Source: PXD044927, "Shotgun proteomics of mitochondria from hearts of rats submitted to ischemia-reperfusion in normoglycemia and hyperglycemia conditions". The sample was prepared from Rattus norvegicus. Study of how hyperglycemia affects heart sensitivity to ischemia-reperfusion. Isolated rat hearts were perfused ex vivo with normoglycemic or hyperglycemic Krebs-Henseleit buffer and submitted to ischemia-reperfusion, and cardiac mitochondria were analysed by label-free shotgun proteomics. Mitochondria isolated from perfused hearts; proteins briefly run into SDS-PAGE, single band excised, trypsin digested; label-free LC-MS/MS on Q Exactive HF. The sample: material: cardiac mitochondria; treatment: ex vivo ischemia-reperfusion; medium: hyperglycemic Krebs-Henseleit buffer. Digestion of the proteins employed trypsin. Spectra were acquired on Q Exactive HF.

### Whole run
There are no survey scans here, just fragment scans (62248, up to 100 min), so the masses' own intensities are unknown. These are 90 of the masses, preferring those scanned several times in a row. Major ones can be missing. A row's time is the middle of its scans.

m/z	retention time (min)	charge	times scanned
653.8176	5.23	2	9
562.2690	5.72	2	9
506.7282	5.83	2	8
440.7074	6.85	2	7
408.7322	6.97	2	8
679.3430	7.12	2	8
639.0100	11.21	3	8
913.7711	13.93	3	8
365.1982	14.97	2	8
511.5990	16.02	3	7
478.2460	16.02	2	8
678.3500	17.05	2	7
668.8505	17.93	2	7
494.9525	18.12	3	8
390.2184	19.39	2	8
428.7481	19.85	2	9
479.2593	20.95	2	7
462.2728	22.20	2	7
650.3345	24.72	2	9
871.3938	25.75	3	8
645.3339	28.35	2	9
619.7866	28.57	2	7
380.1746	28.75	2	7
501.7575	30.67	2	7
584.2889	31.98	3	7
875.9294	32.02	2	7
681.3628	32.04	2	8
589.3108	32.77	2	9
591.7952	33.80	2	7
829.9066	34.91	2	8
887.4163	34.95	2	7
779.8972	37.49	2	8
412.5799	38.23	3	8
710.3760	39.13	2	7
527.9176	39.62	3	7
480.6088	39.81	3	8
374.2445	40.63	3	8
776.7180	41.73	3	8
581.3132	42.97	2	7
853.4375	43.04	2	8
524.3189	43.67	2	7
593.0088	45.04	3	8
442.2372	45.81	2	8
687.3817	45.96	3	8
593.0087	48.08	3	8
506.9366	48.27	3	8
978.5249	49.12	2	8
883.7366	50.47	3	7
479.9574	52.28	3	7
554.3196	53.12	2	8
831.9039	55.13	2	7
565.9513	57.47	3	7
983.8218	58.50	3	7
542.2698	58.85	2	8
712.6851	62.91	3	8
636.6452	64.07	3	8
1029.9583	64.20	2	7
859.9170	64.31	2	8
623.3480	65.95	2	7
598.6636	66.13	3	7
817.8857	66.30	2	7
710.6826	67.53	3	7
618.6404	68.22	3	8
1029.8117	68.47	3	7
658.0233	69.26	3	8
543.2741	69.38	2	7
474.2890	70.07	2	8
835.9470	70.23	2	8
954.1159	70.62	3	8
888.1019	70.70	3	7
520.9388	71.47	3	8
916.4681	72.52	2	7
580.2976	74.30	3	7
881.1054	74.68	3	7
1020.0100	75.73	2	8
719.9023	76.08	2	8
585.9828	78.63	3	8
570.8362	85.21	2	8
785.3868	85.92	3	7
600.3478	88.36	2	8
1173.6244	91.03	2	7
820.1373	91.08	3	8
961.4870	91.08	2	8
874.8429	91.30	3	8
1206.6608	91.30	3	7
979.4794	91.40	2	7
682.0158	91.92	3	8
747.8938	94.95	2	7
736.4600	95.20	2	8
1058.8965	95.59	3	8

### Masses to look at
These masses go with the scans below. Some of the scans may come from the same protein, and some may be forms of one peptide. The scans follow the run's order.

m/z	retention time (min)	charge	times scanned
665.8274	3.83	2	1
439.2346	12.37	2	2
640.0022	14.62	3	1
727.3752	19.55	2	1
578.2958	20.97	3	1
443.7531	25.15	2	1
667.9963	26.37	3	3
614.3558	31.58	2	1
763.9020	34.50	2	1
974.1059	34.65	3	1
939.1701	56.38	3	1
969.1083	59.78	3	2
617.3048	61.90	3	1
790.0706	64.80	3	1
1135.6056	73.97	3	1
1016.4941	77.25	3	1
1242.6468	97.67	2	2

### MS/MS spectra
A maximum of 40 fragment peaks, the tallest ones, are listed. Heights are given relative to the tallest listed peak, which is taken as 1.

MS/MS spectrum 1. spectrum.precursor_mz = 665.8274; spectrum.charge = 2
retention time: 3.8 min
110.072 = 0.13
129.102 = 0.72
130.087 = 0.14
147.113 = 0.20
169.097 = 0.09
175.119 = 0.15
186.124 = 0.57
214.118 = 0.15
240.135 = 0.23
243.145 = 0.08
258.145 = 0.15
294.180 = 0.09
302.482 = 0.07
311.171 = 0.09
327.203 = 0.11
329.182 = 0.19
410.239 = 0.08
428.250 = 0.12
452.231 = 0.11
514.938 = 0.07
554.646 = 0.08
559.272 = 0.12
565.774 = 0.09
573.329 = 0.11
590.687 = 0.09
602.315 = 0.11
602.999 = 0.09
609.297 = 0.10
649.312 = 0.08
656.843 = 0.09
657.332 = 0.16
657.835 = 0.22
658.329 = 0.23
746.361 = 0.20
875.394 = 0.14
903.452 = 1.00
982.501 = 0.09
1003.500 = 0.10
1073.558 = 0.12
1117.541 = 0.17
Possible identities:
- NVNKEHNSNFK (99%)
Ion assignments: [(110.072, "Imm-H"), (129.102, "y1-H2O"), (130.087, "y1-NH3"), (147.113, "y1"), (186.124, "a2"), (214.118, "b2"), (294.180, "y2"), (559.272, "y9(2+)"), (609.297, "y5"), (746.361, "y6"), (875.394, "y7"), (1003.500, "y8"), (1117.541, "y9")]

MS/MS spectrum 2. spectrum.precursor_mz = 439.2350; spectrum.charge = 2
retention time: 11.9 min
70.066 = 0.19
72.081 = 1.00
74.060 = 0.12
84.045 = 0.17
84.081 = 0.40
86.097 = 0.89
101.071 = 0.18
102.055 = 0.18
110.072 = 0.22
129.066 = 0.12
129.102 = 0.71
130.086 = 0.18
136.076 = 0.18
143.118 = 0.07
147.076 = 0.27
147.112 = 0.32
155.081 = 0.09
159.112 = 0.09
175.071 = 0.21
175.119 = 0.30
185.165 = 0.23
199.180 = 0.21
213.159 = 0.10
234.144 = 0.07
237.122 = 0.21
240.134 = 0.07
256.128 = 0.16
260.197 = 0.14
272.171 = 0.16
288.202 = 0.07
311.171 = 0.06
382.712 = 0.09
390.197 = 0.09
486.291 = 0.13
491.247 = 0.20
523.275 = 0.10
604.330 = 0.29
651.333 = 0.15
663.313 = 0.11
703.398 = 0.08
Possible identities:
- SSVLTNEK (99%)
Ion assignments: [(72.081, "Imm-V"), (74.060, "Imm-T"), (84.045, "Imm-E-H2O"), (84.081, "Imm-K-NH3"), (86.097, "Imm-L/I"), (102.055, "Imm-E"), (129.102, "y1-H2O"), (130.086, "y1-NH3"), (147.076, "a2"), (147.112, "y1"), (175.071, "b2"), (185.165, "internal VL-CO"), (213.159, "internal VL"), (237.122, "y4-H2O(2+)"), (256.128, "b3-H2O"), (390.197, "y3"), (491.247, "y4"), (604.330, "y5"), (703.398, "y6")]

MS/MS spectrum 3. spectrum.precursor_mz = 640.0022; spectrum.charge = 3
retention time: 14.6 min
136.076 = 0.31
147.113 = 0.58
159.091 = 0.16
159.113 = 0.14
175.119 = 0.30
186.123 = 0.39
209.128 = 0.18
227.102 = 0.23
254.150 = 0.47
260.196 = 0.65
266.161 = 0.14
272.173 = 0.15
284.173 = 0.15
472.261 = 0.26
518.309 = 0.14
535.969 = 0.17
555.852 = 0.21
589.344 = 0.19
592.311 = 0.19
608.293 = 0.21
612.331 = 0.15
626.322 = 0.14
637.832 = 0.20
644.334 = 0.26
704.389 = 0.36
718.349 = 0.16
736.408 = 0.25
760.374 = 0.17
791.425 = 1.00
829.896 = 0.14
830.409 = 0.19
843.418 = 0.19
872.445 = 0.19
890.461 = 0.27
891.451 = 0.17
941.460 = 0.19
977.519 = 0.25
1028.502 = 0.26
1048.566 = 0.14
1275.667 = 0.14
Possible identities:
- GKGGVTGSPEASVSGSKGDLK (99%)
Ion assignments: [(147.113, "y1"), (186.123, "b2"), (227.102, "internal PE"), (260.196, "y2"), (626.322, "b8-H2O"), (637.832, "y13(2+)"), (644.334, "b8"), (704.389, "y7"), (760.374, "y16(2+)"), (791.425, "y8"), (829.896, "b19(2+)"), (941.460, "b11"), (977.519, "y10"), (1028.502, "b12"), (1048.566, "y11")]

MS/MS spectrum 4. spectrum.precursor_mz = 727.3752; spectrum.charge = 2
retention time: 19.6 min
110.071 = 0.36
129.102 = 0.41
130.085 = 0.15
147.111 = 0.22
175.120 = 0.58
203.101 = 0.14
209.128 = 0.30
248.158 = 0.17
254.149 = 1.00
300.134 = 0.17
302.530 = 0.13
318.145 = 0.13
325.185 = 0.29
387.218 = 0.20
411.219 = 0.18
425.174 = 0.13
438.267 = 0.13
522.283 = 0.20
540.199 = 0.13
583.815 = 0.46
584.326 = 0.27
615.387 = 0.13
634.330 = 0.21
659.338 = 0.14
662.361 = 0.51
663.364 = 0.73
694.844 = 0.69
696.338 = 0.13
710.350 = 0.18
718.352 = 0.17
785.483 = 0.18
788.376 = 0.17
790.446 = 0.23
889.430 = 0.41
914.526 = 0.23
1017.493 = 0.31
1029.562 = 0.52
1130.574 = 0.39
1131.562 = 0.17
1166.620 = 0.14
Possible identities:
- DATHDEAVQALKR (99%)
Ion assignments: [(110.071, "Imm-H"), (175.120, "y1"), (425.174, "b4"), (540.199, "b5"), (583.815, "y10(2+)"), (615.387, "y5"), (634.330, "y11(2+)"), (718.352, "p-H2O(2+)"), (785.483, "y7"), (914.526, "y8"), (1029.562, "y9"), (1166.620, "y10")]

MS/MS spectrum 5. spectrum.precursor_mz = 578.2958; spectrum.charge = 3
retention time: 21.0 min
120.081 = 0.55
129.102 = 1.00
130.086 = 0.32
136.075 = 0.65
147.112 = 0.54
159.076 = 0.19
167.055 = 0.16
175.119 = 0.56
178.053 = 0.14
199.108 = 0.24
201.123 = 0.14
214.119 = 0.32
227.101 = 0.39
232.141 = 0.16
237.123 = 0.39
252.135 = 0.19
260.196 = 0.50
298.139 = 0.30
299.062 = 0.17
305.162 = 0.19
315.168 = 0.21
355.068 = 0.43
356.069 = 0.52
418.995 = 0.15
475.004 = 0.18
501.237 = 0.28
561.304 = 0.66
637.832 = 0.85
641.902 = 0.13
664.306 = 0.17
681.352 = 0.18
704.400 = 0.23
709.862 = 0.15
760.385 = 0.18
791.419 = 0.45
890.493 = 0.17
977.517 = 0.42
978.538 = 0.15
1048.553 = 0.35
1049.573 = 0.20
Against scan 3, the neutral mass is about 185.12 Da lighter. The peaks in common include scan 3's y1, y2, y7, y8, y10, y11, y13(2+) and y16(2+).
Possible identities:
- GGVTGSPEASVSGSKGDLK (99%)
Ion assignments: [(129.102, "y1-H2O"), (130.086, "y1-NH3"), (147.112, "y1"), (214.119, "b3"), (260.196, "y2"), (298.139, "internal PEA"), (315.168, "b4"), (637.832, "y13(2+)"), (681.352, "y14(2+)"), (704.400, "y7"), (709.862, "y15(2+)"), (760.385, "y16(2+)"), (791.419, "y8"), (890.493, "y9"), (977.517, "y10"), (1048.553, "y11")]

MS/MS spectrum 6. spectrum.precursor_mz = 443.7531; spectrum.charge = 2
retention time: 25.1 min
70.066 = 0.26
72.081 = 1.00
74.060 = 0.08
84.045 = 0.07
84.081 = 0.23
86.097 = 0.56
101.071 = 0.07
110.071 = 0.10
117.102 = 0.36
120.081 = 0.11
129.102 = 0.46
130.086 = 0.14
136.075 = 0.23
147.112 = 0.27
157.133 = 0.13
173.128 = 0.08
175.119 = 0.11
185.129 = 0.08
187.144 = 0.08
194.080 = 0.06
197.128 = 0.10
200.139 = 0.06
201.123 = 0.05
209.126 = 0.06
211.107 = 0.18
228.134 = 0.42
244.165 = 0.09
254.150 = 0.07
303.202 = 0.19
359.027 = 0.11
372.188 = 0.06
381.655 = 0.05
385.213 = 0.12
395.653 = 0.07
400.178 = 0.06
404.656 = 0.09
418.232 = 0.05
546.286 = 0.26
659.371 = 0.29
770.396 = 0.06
Possible identities:
- VQIGADGVK (99%)
Ion assignments: [(72.081, "Imm-V"), (84.045, "Imm-Q-NH3"), (84.081, "Imm-K-NH3"), (86.097, "Imm-L/I"), (101.071, "Imm-Q"), (129.102, "y1-H2O"), (130.086, "y1-NH3"), (147.112, "y1"), (200.139, "a2"), (211.107, "b2-NH3"), (228.134, "b2"), (303.202, "y3"), (385.213, "y8-H2O(2+)"), (418.232, "y4"), (546.286, "y6"), (659.371, "y7"), (770.396, "y8-NH3")]

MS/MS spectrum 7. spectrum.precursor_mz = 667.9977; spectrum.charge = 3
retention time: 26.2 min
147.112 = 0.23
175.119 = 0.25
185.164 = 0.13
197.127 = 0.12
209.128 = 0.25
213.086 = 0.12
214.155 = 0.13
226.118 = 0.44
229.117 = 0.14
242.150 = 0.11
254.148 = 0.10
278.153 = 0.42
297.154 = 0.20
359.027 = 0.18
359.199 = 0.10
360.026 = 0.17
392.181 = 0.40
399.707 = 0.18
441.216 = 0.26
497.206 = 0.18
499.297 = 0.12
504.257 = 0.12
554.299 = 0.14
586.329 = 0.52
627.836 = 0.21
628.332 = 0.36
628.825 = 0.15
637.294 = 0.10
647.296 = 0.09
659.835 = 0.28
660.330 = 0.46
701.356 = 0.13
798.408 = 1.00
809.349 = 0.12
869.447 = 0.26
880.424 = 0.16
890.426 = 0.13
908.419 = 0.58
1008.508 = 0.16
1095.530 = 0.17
Possible identities:
- GSGTGHPGTGVPQAPDSPAGVR (90%)
Ion assignments: [(175.119, "y1"), (226.118, "internal PAG"), (254.148, "internal GVP"), (297.154, "internal PQA"), (399.707, "y8(2+)"), (497.206, "b6"), (499.297, "y5"), (586.329, "y6"), (701.356, "y7"), (798.408, "y8"), (809.349, "b10"), (869.447, "y9"), (880.424, "a11"), (908.419, "b11")]

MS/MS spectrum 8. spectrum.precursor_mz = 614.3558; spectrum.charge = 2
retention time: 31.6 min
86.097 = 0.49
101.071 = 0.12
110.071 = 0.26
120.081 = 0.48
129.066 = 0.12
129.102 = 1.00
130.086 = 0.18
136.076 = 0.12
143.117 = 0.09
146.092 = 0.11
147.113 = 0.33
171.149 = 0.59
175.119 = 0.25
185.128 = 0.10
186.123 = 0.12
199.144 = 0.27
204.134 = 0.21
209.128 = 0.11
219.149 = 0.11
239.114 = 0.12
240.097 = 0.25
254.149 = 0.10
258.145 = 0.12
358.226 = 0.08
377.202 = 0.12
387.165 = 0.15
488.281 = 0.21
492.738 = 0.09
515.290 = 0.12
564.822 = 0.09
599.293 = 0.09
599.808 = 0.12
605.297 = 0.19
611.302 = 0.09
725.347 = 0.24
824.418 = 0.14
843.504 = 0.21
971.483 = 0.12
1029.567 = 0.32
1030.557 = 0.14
Possible identities:
- VVADIREQLGK (99%)
Ion assignments: [(86.097, "Imm-L/I"), (101.071, "Imm-Q"), (129.102, "y1-H2O"), (130.086, "y1-NH3"), (147.113, "y1"), (171.149, "a2"), (186.123, "y2-H2O"), (199.144, "b2"), (204.134, "y2"), (515.290, "y9(2+)"), (564.822, "y10(2+)"), (843.504, "y7"), (1029.567, "y9")]
Likely also present: QQFVNYATEK (2+, m/z 614.30): y3 377.202, y5 611.302, y6 725.347, y7 824.418, y8 971.483

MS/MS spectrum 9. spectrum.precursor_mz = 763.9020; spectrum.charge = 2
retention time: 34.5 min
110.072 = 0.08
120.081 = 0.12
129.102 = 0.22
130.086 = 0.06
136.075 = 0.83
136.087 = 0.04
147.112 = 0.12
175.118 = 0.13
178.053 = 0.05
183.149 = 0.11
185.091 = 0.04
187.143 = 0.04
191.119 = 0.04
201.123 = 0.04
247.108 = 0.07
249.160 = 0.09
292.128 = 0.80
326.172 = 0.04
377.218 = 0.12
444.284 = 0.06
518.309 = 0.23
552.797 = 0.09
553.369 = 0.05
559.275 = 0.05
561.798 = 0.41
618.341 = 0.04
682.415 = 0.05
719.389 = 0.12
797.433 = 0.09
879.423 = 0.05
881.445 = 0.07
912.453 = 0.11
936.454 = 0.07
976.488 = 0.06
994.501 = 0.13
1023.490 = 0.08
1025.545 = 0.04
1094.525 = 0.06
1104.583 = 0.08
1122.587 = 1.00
Possible identities:
- AGYIPIDEDRLHK (99%)
Ion assignments: [(110.072, "Imm-H"), (129.102, "y1-H2O"), (130.086, "y1-NH3"), (136.075, "Imm-Y"), (147.112, "y1"), (292.128, "b3"), (326.172, "internal PID"), (552.797, "y9-H2O(2+)"), (561.798, "y9(2+)"), (618.341, "y10(2+)"), (797.433, "y6"), (912.453, "y7"), (1025.545, "y8"), (1104.583, "y9-H2O"), (1122.587, "y9")]

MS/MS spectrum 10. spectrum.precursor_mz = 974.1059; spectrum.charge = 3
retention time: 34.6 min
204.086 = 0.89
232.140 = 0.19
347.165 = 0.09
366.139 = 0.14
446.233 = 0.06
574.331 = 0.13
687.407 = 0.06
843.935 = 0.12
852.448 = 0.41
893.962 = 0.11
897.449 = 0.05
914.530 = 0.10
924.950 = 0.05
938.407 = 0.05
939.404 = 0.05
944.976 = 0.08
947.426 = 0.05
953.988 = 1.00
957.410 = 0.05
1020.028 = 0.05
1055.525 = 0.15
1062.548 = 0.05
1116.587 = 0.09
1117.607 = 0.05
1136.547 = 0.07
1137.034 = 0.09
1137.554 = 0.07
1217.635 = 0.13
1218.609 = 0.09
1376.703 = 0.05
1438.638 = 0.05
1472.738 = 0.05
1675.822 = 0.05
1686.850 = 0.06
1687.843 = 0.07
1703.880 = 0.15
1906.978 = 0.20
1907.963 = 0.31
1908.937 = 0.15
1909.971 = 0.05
Possible identities:
- ITSN[Glycan:HexNAc2Hex5]ATSDLNIKVDGR (90%)
Ion assignments: [(204.086, "ox HexNAc"), (232.140, "y2"), (347.165, "y3"), (366.139, "ox HexHexNAc"), (446.233, "y4"), (574.331, "y5"), (687.407, "y6"), (852.448, "Y0(2+)"), (914.530, "y8"), (953.988, "Y1(2+)"), (1055.525, "Y2(2+)"), (1116.587, "y10"), (1136.547, "Y3(2+)"), (1217.635, "y11"), (1472.738, "b14"), (1703.880, "Y0"), (1906.978, "Y1")]

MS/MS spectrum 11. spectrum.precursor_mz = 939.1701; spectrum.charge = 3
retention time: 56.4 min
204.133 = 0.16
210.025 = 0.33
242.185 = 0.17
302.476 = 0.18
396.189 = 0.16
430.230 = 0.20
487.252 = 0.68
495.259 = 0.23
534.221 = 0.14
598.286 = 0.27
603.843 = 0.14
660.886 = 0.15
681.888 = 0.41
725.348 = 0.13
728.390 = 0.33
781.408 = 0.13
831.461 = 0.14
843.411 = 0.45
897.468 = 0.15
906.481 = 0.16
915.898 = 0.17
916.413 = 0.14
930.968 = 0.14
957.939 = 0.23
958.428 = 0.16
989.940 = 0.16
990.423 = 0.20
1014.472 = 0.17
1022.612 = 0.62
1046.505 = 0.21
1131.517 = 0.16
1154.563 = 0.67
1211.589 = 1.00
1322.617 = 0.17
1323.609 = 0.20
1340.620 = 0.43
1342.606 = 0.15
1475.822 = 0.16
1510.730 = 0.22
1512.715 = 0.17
Possible identities:
- LKGPNIKGDVPSVGLEGPDVDLQGPEGK (90%)
Ion assignments: [(204.133, "y2"), (242.185, "b2"), (430.230, "y4"), (487.252, "y5"), (598.286, "y6-NH3"), (603.843, "b12(2+)"), (681.888, "b14(2+)"), (728.390, "y7"), (831.461, "b17(2+)"), (843.411, "y8"), (1154.563, "y11"), (1211.589, "y12"), (1322.617, "y13-H2O"), (1323.609, "y13-NH3"), (1340.620, "y13"), (1510.730, "y15")]

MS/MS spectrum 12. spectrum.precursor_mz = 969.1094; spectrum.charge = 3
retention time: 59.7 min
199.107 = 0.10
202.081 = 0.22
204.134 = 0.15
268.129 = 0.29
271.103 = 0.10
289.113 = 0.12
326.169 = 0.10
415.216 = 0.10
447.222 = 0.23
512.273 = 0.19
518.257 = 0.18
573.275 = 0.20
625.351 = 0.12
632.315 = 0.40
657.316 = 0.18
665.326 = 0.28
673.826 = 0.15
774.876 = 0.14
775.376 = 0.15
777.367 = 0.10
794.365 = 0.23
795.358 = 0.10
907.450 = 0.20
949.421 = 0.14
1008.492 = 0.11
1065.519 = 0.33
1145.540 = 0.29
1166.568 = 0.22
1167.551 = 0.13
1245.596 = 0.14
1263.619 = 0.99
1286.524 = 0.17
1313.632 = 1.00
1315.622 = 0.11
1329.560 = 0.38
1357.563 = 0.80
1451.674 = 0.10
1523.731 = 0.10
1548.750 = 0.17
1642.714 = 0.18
Possible identities:
- SNSFSDEREFSAPSTPTGTLEFAGGEGK (99%)
Ion assignments: [(199.107, "internal TP"), (202.081, "b2"), (204.134, "y2"), (271.103, "b3-H2O"), (289.113, "b3"), (447.222, "y5"), (518.257, "y6"), (632.315, "y13(2+)"), (665.326, "y7"), (673.826, "y14-H2O(2+)"), (774.876, "y16(2+)"), (775.376, "y16(2+) M+1"), (794.365, "y8"), (907.450, "y9"), (949.421, "b18(2+)"), (1008.492, "y10"), (1065.519, "y11"), (1166.568, "y12"), (1245.596, "y13-H2O"), (1263.619, "y13"), (1286.524, "b11"), (1329.560, "a12"), (1357.563, "b12"), (1451.674, "y15"), (1548.750, "y16"), (1642.714, "b15")]

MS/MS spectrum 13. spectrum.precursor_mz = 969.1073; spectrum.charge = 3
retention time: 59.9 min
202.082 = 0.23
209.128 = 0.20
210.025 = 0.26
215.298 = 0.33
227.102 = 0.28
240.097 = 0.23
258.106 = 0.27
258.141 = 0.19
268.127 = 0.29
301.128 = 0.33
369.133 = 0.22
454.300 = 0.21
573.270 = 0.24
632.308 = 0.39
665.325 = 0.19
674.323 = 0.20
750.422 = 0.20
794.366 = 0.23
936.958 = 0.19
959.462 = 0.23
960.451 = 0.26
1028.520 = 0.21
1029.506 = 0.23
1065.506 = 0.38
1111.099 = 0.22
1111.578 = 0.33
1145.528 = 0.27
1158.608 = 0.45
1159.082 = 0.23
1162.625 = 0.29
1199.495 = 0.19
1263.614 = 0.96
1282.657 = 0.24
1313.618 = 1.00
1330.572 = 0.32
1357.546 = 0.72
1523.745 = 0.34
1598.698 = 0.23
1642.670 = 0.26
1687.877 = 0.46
Same precursor as scan 12 and at about the same time. Shared peaks include that scan's b2, b12, y7, y8, y11, y13 and y13(2+).
Possible identities:
- SNSFSDEREFSAPSTPTGTLEFAGGEGK (90%)
Ion assignments: [(202.082, "b2"), (632.308, "y13(2+)"), (665.325, "y7"), (674.323, "y14-NH3(2+)"), (794.366, "y8"), (1065.506, "y11"), (1199.495, "b10"), (1263.614, "y13"), (1357.546, "b12"), (1642.670, "b15")]

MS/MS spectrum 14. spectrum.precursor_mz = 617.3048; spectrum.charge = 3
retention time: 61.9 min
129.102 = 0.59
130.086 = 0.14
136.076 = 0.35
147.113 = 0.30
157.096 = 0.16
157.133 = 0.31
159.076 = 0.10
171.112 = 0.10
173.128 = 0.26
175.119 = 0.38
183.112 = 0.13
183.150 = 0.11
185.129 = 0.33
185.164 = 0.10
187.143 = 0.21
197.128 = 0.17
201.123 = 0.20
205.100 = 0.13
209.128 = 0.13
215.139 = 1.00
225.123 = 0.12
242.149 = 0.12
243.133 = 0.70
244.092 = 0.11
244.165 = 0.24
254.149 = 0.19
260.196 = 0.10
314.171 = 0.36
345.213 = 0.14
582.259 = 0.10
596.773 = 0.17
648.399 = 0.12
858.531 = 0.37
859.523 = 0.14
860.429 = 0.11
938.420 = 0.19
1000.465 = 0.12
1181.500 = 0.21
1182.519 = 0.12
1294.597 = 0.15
Possible identities:
- LEALELNEC[Nethylmaleimide]IDHTPK (90%)
Ion assignments: [(129.102, "y1-H2O"), (130.086, "y1-NH3"), (147.113, "y1"), (215.139, "a2"), (225.123, "b2-H2O"), (243.133, "b2"), (244.165, "y2"), (314.171, "b3"), (345.213, "y3"), (582.259, "y9-H2O(2+)"), (1294.597, "y10")]

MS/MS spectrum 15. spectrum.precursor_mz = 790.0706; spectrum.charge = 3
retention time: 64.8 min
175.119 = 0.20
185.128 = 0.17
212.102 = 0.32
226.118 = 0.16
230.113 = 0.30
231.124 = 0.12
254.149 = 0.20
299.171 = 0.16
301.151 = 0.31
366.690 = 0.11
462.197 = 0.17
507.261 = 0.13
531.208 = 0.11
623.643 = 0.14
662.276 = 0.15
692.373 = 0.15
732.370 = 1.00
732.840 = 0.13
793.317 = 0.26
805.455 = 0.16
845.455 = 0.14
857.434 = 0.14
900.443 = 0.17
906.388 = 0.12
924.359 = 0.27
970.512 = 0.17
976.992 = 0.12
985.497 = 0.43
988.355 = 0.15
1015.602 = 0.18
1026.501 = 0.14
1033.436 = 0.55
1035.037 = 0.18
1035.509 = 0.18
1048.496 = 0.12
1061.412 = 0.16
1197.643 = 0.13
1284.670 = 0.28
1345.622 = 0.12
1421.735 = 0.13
Possible identities: no confident match

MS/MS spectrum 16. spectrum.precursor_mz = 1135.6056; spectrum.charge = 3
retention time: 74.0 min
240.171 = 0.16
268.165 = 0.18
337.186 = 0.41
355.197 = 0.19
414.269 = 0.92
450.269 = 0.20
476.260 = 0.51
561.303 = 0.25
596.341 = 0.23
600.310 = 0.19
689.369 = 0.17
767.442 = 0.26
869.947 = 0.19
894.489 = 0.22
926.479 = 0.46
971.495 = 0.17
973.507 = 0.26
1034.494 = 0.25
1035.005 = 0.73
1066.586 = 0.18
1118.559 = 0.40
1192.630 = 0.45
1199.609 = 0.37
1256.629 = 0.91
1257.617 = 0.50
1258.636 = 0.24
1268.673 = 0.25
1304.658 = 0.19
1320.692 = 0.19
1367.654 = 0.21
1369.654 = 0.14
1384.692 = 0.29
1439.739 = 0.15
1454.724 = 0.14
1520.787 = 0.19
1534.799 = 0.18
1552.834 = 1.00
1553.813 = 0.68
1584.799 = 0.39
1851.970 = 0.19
Possible identities:
- GSLGATGELKGPSIGGGLPGISIQGPEGNLQM[Oxidation]PGIK as its M+1 isotope (90%)
Ion assignments: [(268.165, "internal GLP"), (355.197, "internal GPSI"), (414.269, "y4"), (561.303, "y5"), (596.341, "internal PGISIQ"), (600.310, "y11(2+)"), (689.369, "y6"), (894.489, "y18-CH4SO(2+)"), (926.479, "y18(2+)"), (973.507, "y9"), (1192.630, "y12-CH4SO"), (1199.609, "y11"), (1256.629, "y12"), (1268.673, "b14"), (1320.692, "y13-CH4SO"), (1367.654, "y13-NH3"), (1384.692, "y13"), (1439.739, "b17"), (1534.799, "b18-H2O"), (1552.834, "b18"), (1584.799, "y15"), (1851.970, "y18")]

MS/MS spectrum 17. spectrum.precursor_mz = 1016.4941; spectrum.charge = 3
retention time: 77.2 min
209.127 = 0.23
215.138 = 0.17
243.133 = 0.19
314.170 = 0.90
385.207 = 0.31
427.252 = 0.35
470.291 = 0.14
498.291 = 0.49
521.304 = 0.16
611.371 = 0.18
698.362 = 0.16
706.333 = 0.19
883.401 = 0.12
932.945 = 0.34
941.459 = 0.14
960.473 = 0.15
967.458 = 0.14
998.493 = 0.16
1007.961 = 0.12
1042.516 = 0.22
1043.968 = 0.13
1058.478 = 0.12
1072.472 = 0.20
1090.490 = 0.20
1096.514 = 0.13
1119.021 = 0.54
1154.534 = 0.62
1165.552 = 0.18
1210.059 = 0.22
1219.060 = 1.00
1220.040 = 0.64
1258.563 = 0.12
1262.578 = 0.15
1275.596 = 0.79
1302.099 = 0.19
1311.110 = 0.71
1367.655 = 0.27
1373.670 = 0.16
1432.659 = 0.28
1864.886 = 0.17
Possible identities:
- ALELAIEAGAEDVREAEDEEEEKNLFK (90%)
Ion assignments: [(215.138, "internal LE-CO"), (243.133, "internal LE"), (314.170, "b3"), (385.207, "internal AIEA"), (427.252, "b4"), (498.291, "b5"), (521.304, "y4"), (611.371, "b6"), (883.401, "y14(2+)"), (932.945, "y15(2+)"), (1090.490, "y18(2+)"), (1119.021, "y19(2+)"), (1154.534, "y20(2+)"), (1165.552, "y9"), (1210.059, "y21-H2O(2+)"), (1219.060, "y21(2+)"), (1262.578, "y10-H2O"), (1275.596, "y22(2+)"), (1302.099, "y23-H2O(2+)"), (1311.110, "y23(2+)"), (1367.655, "y24(2+)"), (1864.886, "y15")]

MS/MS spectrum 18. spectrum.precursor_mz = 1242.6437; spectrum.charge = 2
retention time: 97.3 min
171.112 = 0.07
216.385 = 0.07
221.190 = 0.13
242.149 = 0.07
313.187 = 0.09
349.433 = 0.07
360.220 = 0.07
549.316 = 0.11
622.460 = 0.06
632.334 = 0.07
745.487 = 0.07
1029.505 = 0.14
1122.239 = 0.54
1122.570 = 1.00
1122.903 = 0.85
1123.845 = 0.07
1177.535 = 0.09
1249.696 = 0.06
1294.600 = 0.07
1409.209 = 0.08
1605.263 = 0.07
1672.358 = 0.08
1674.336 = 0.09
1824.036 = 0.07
Possible identities: none found

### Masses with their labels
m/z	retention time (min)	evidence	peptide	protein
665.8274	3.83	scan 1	NVNKEHNSNFK	Sgcb
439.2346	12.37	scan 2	SSVLTNEK	Sorbs1
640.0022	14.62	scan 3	GKGGVTGSPEASVSGSKGDLK	Ahnak
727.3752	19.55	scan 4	DATHDEAVQALKR	Sntb1
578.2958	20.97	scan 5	GGVTGSPEASVSGSKGDLK	Ahnak
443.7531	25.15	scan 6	VQIGADGVK	Ahnak
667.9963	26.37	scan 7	GSGTGHPGTGVPQAPDSPAGVR	Sntb1
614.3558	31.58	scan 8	VVADIREQLGK	Sntb1
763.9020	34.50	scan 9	AGYIPIDEDRLHK	Sgcb
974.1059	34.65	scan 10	ITSN[Glycan:HexNAc2Hex5]ATSDLNIKVDGR	Sgcb
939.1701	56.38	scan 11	LKGPNIKGDVPSVGLEGPDVDLQGPEGK	Ahnak
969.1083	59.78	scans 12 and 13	SNSFSDEREFSAPSTPTGTLEFAGGEGK	Ahnak
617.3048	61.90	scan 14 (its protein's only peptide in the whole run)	LEALELNEC[Nethylmaleimide]IDHTPK	Gsto1 (rests on one peptide)
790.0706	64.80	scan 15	unassigned	-
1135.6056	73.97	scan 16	GSLGATGELKGPSIGGGLPGISIQGPEGNLQM[Oxidation]PGIK as its M+1 isotope	Ahnak
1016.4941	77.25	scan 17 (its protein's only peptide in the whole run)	ALELAIEAGAEDVREAEDEEEEKNLFK	Taco1 (rests on one peptide)
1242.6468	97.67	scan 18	unassigned	-

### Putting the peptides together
- Scans 1, 9 and 10: 3 peptides of Beta-sarcoglycan (Sgcb, A0ABK0L580). These scans cover residues 94-117 and 271-286 of its 381 residues.
- Scans 3, 5, 6, 11, 12, 13 and 16: 6 peptides of AHNAK nucleoprotein (Ahnak, A0ABK0LFP9). These scans cover residues 5005-5032, 5140-5148, 5265-5300, 5519-5539 and 5575-5602 of its 5678 residues.
- Scans 4, 7 and 8: 3 peptides of Beta-1-syntrophin (Sntb1, A6HRH8). These scans cover residues 72-93, 171-183 and 305-315 of its 539 residues.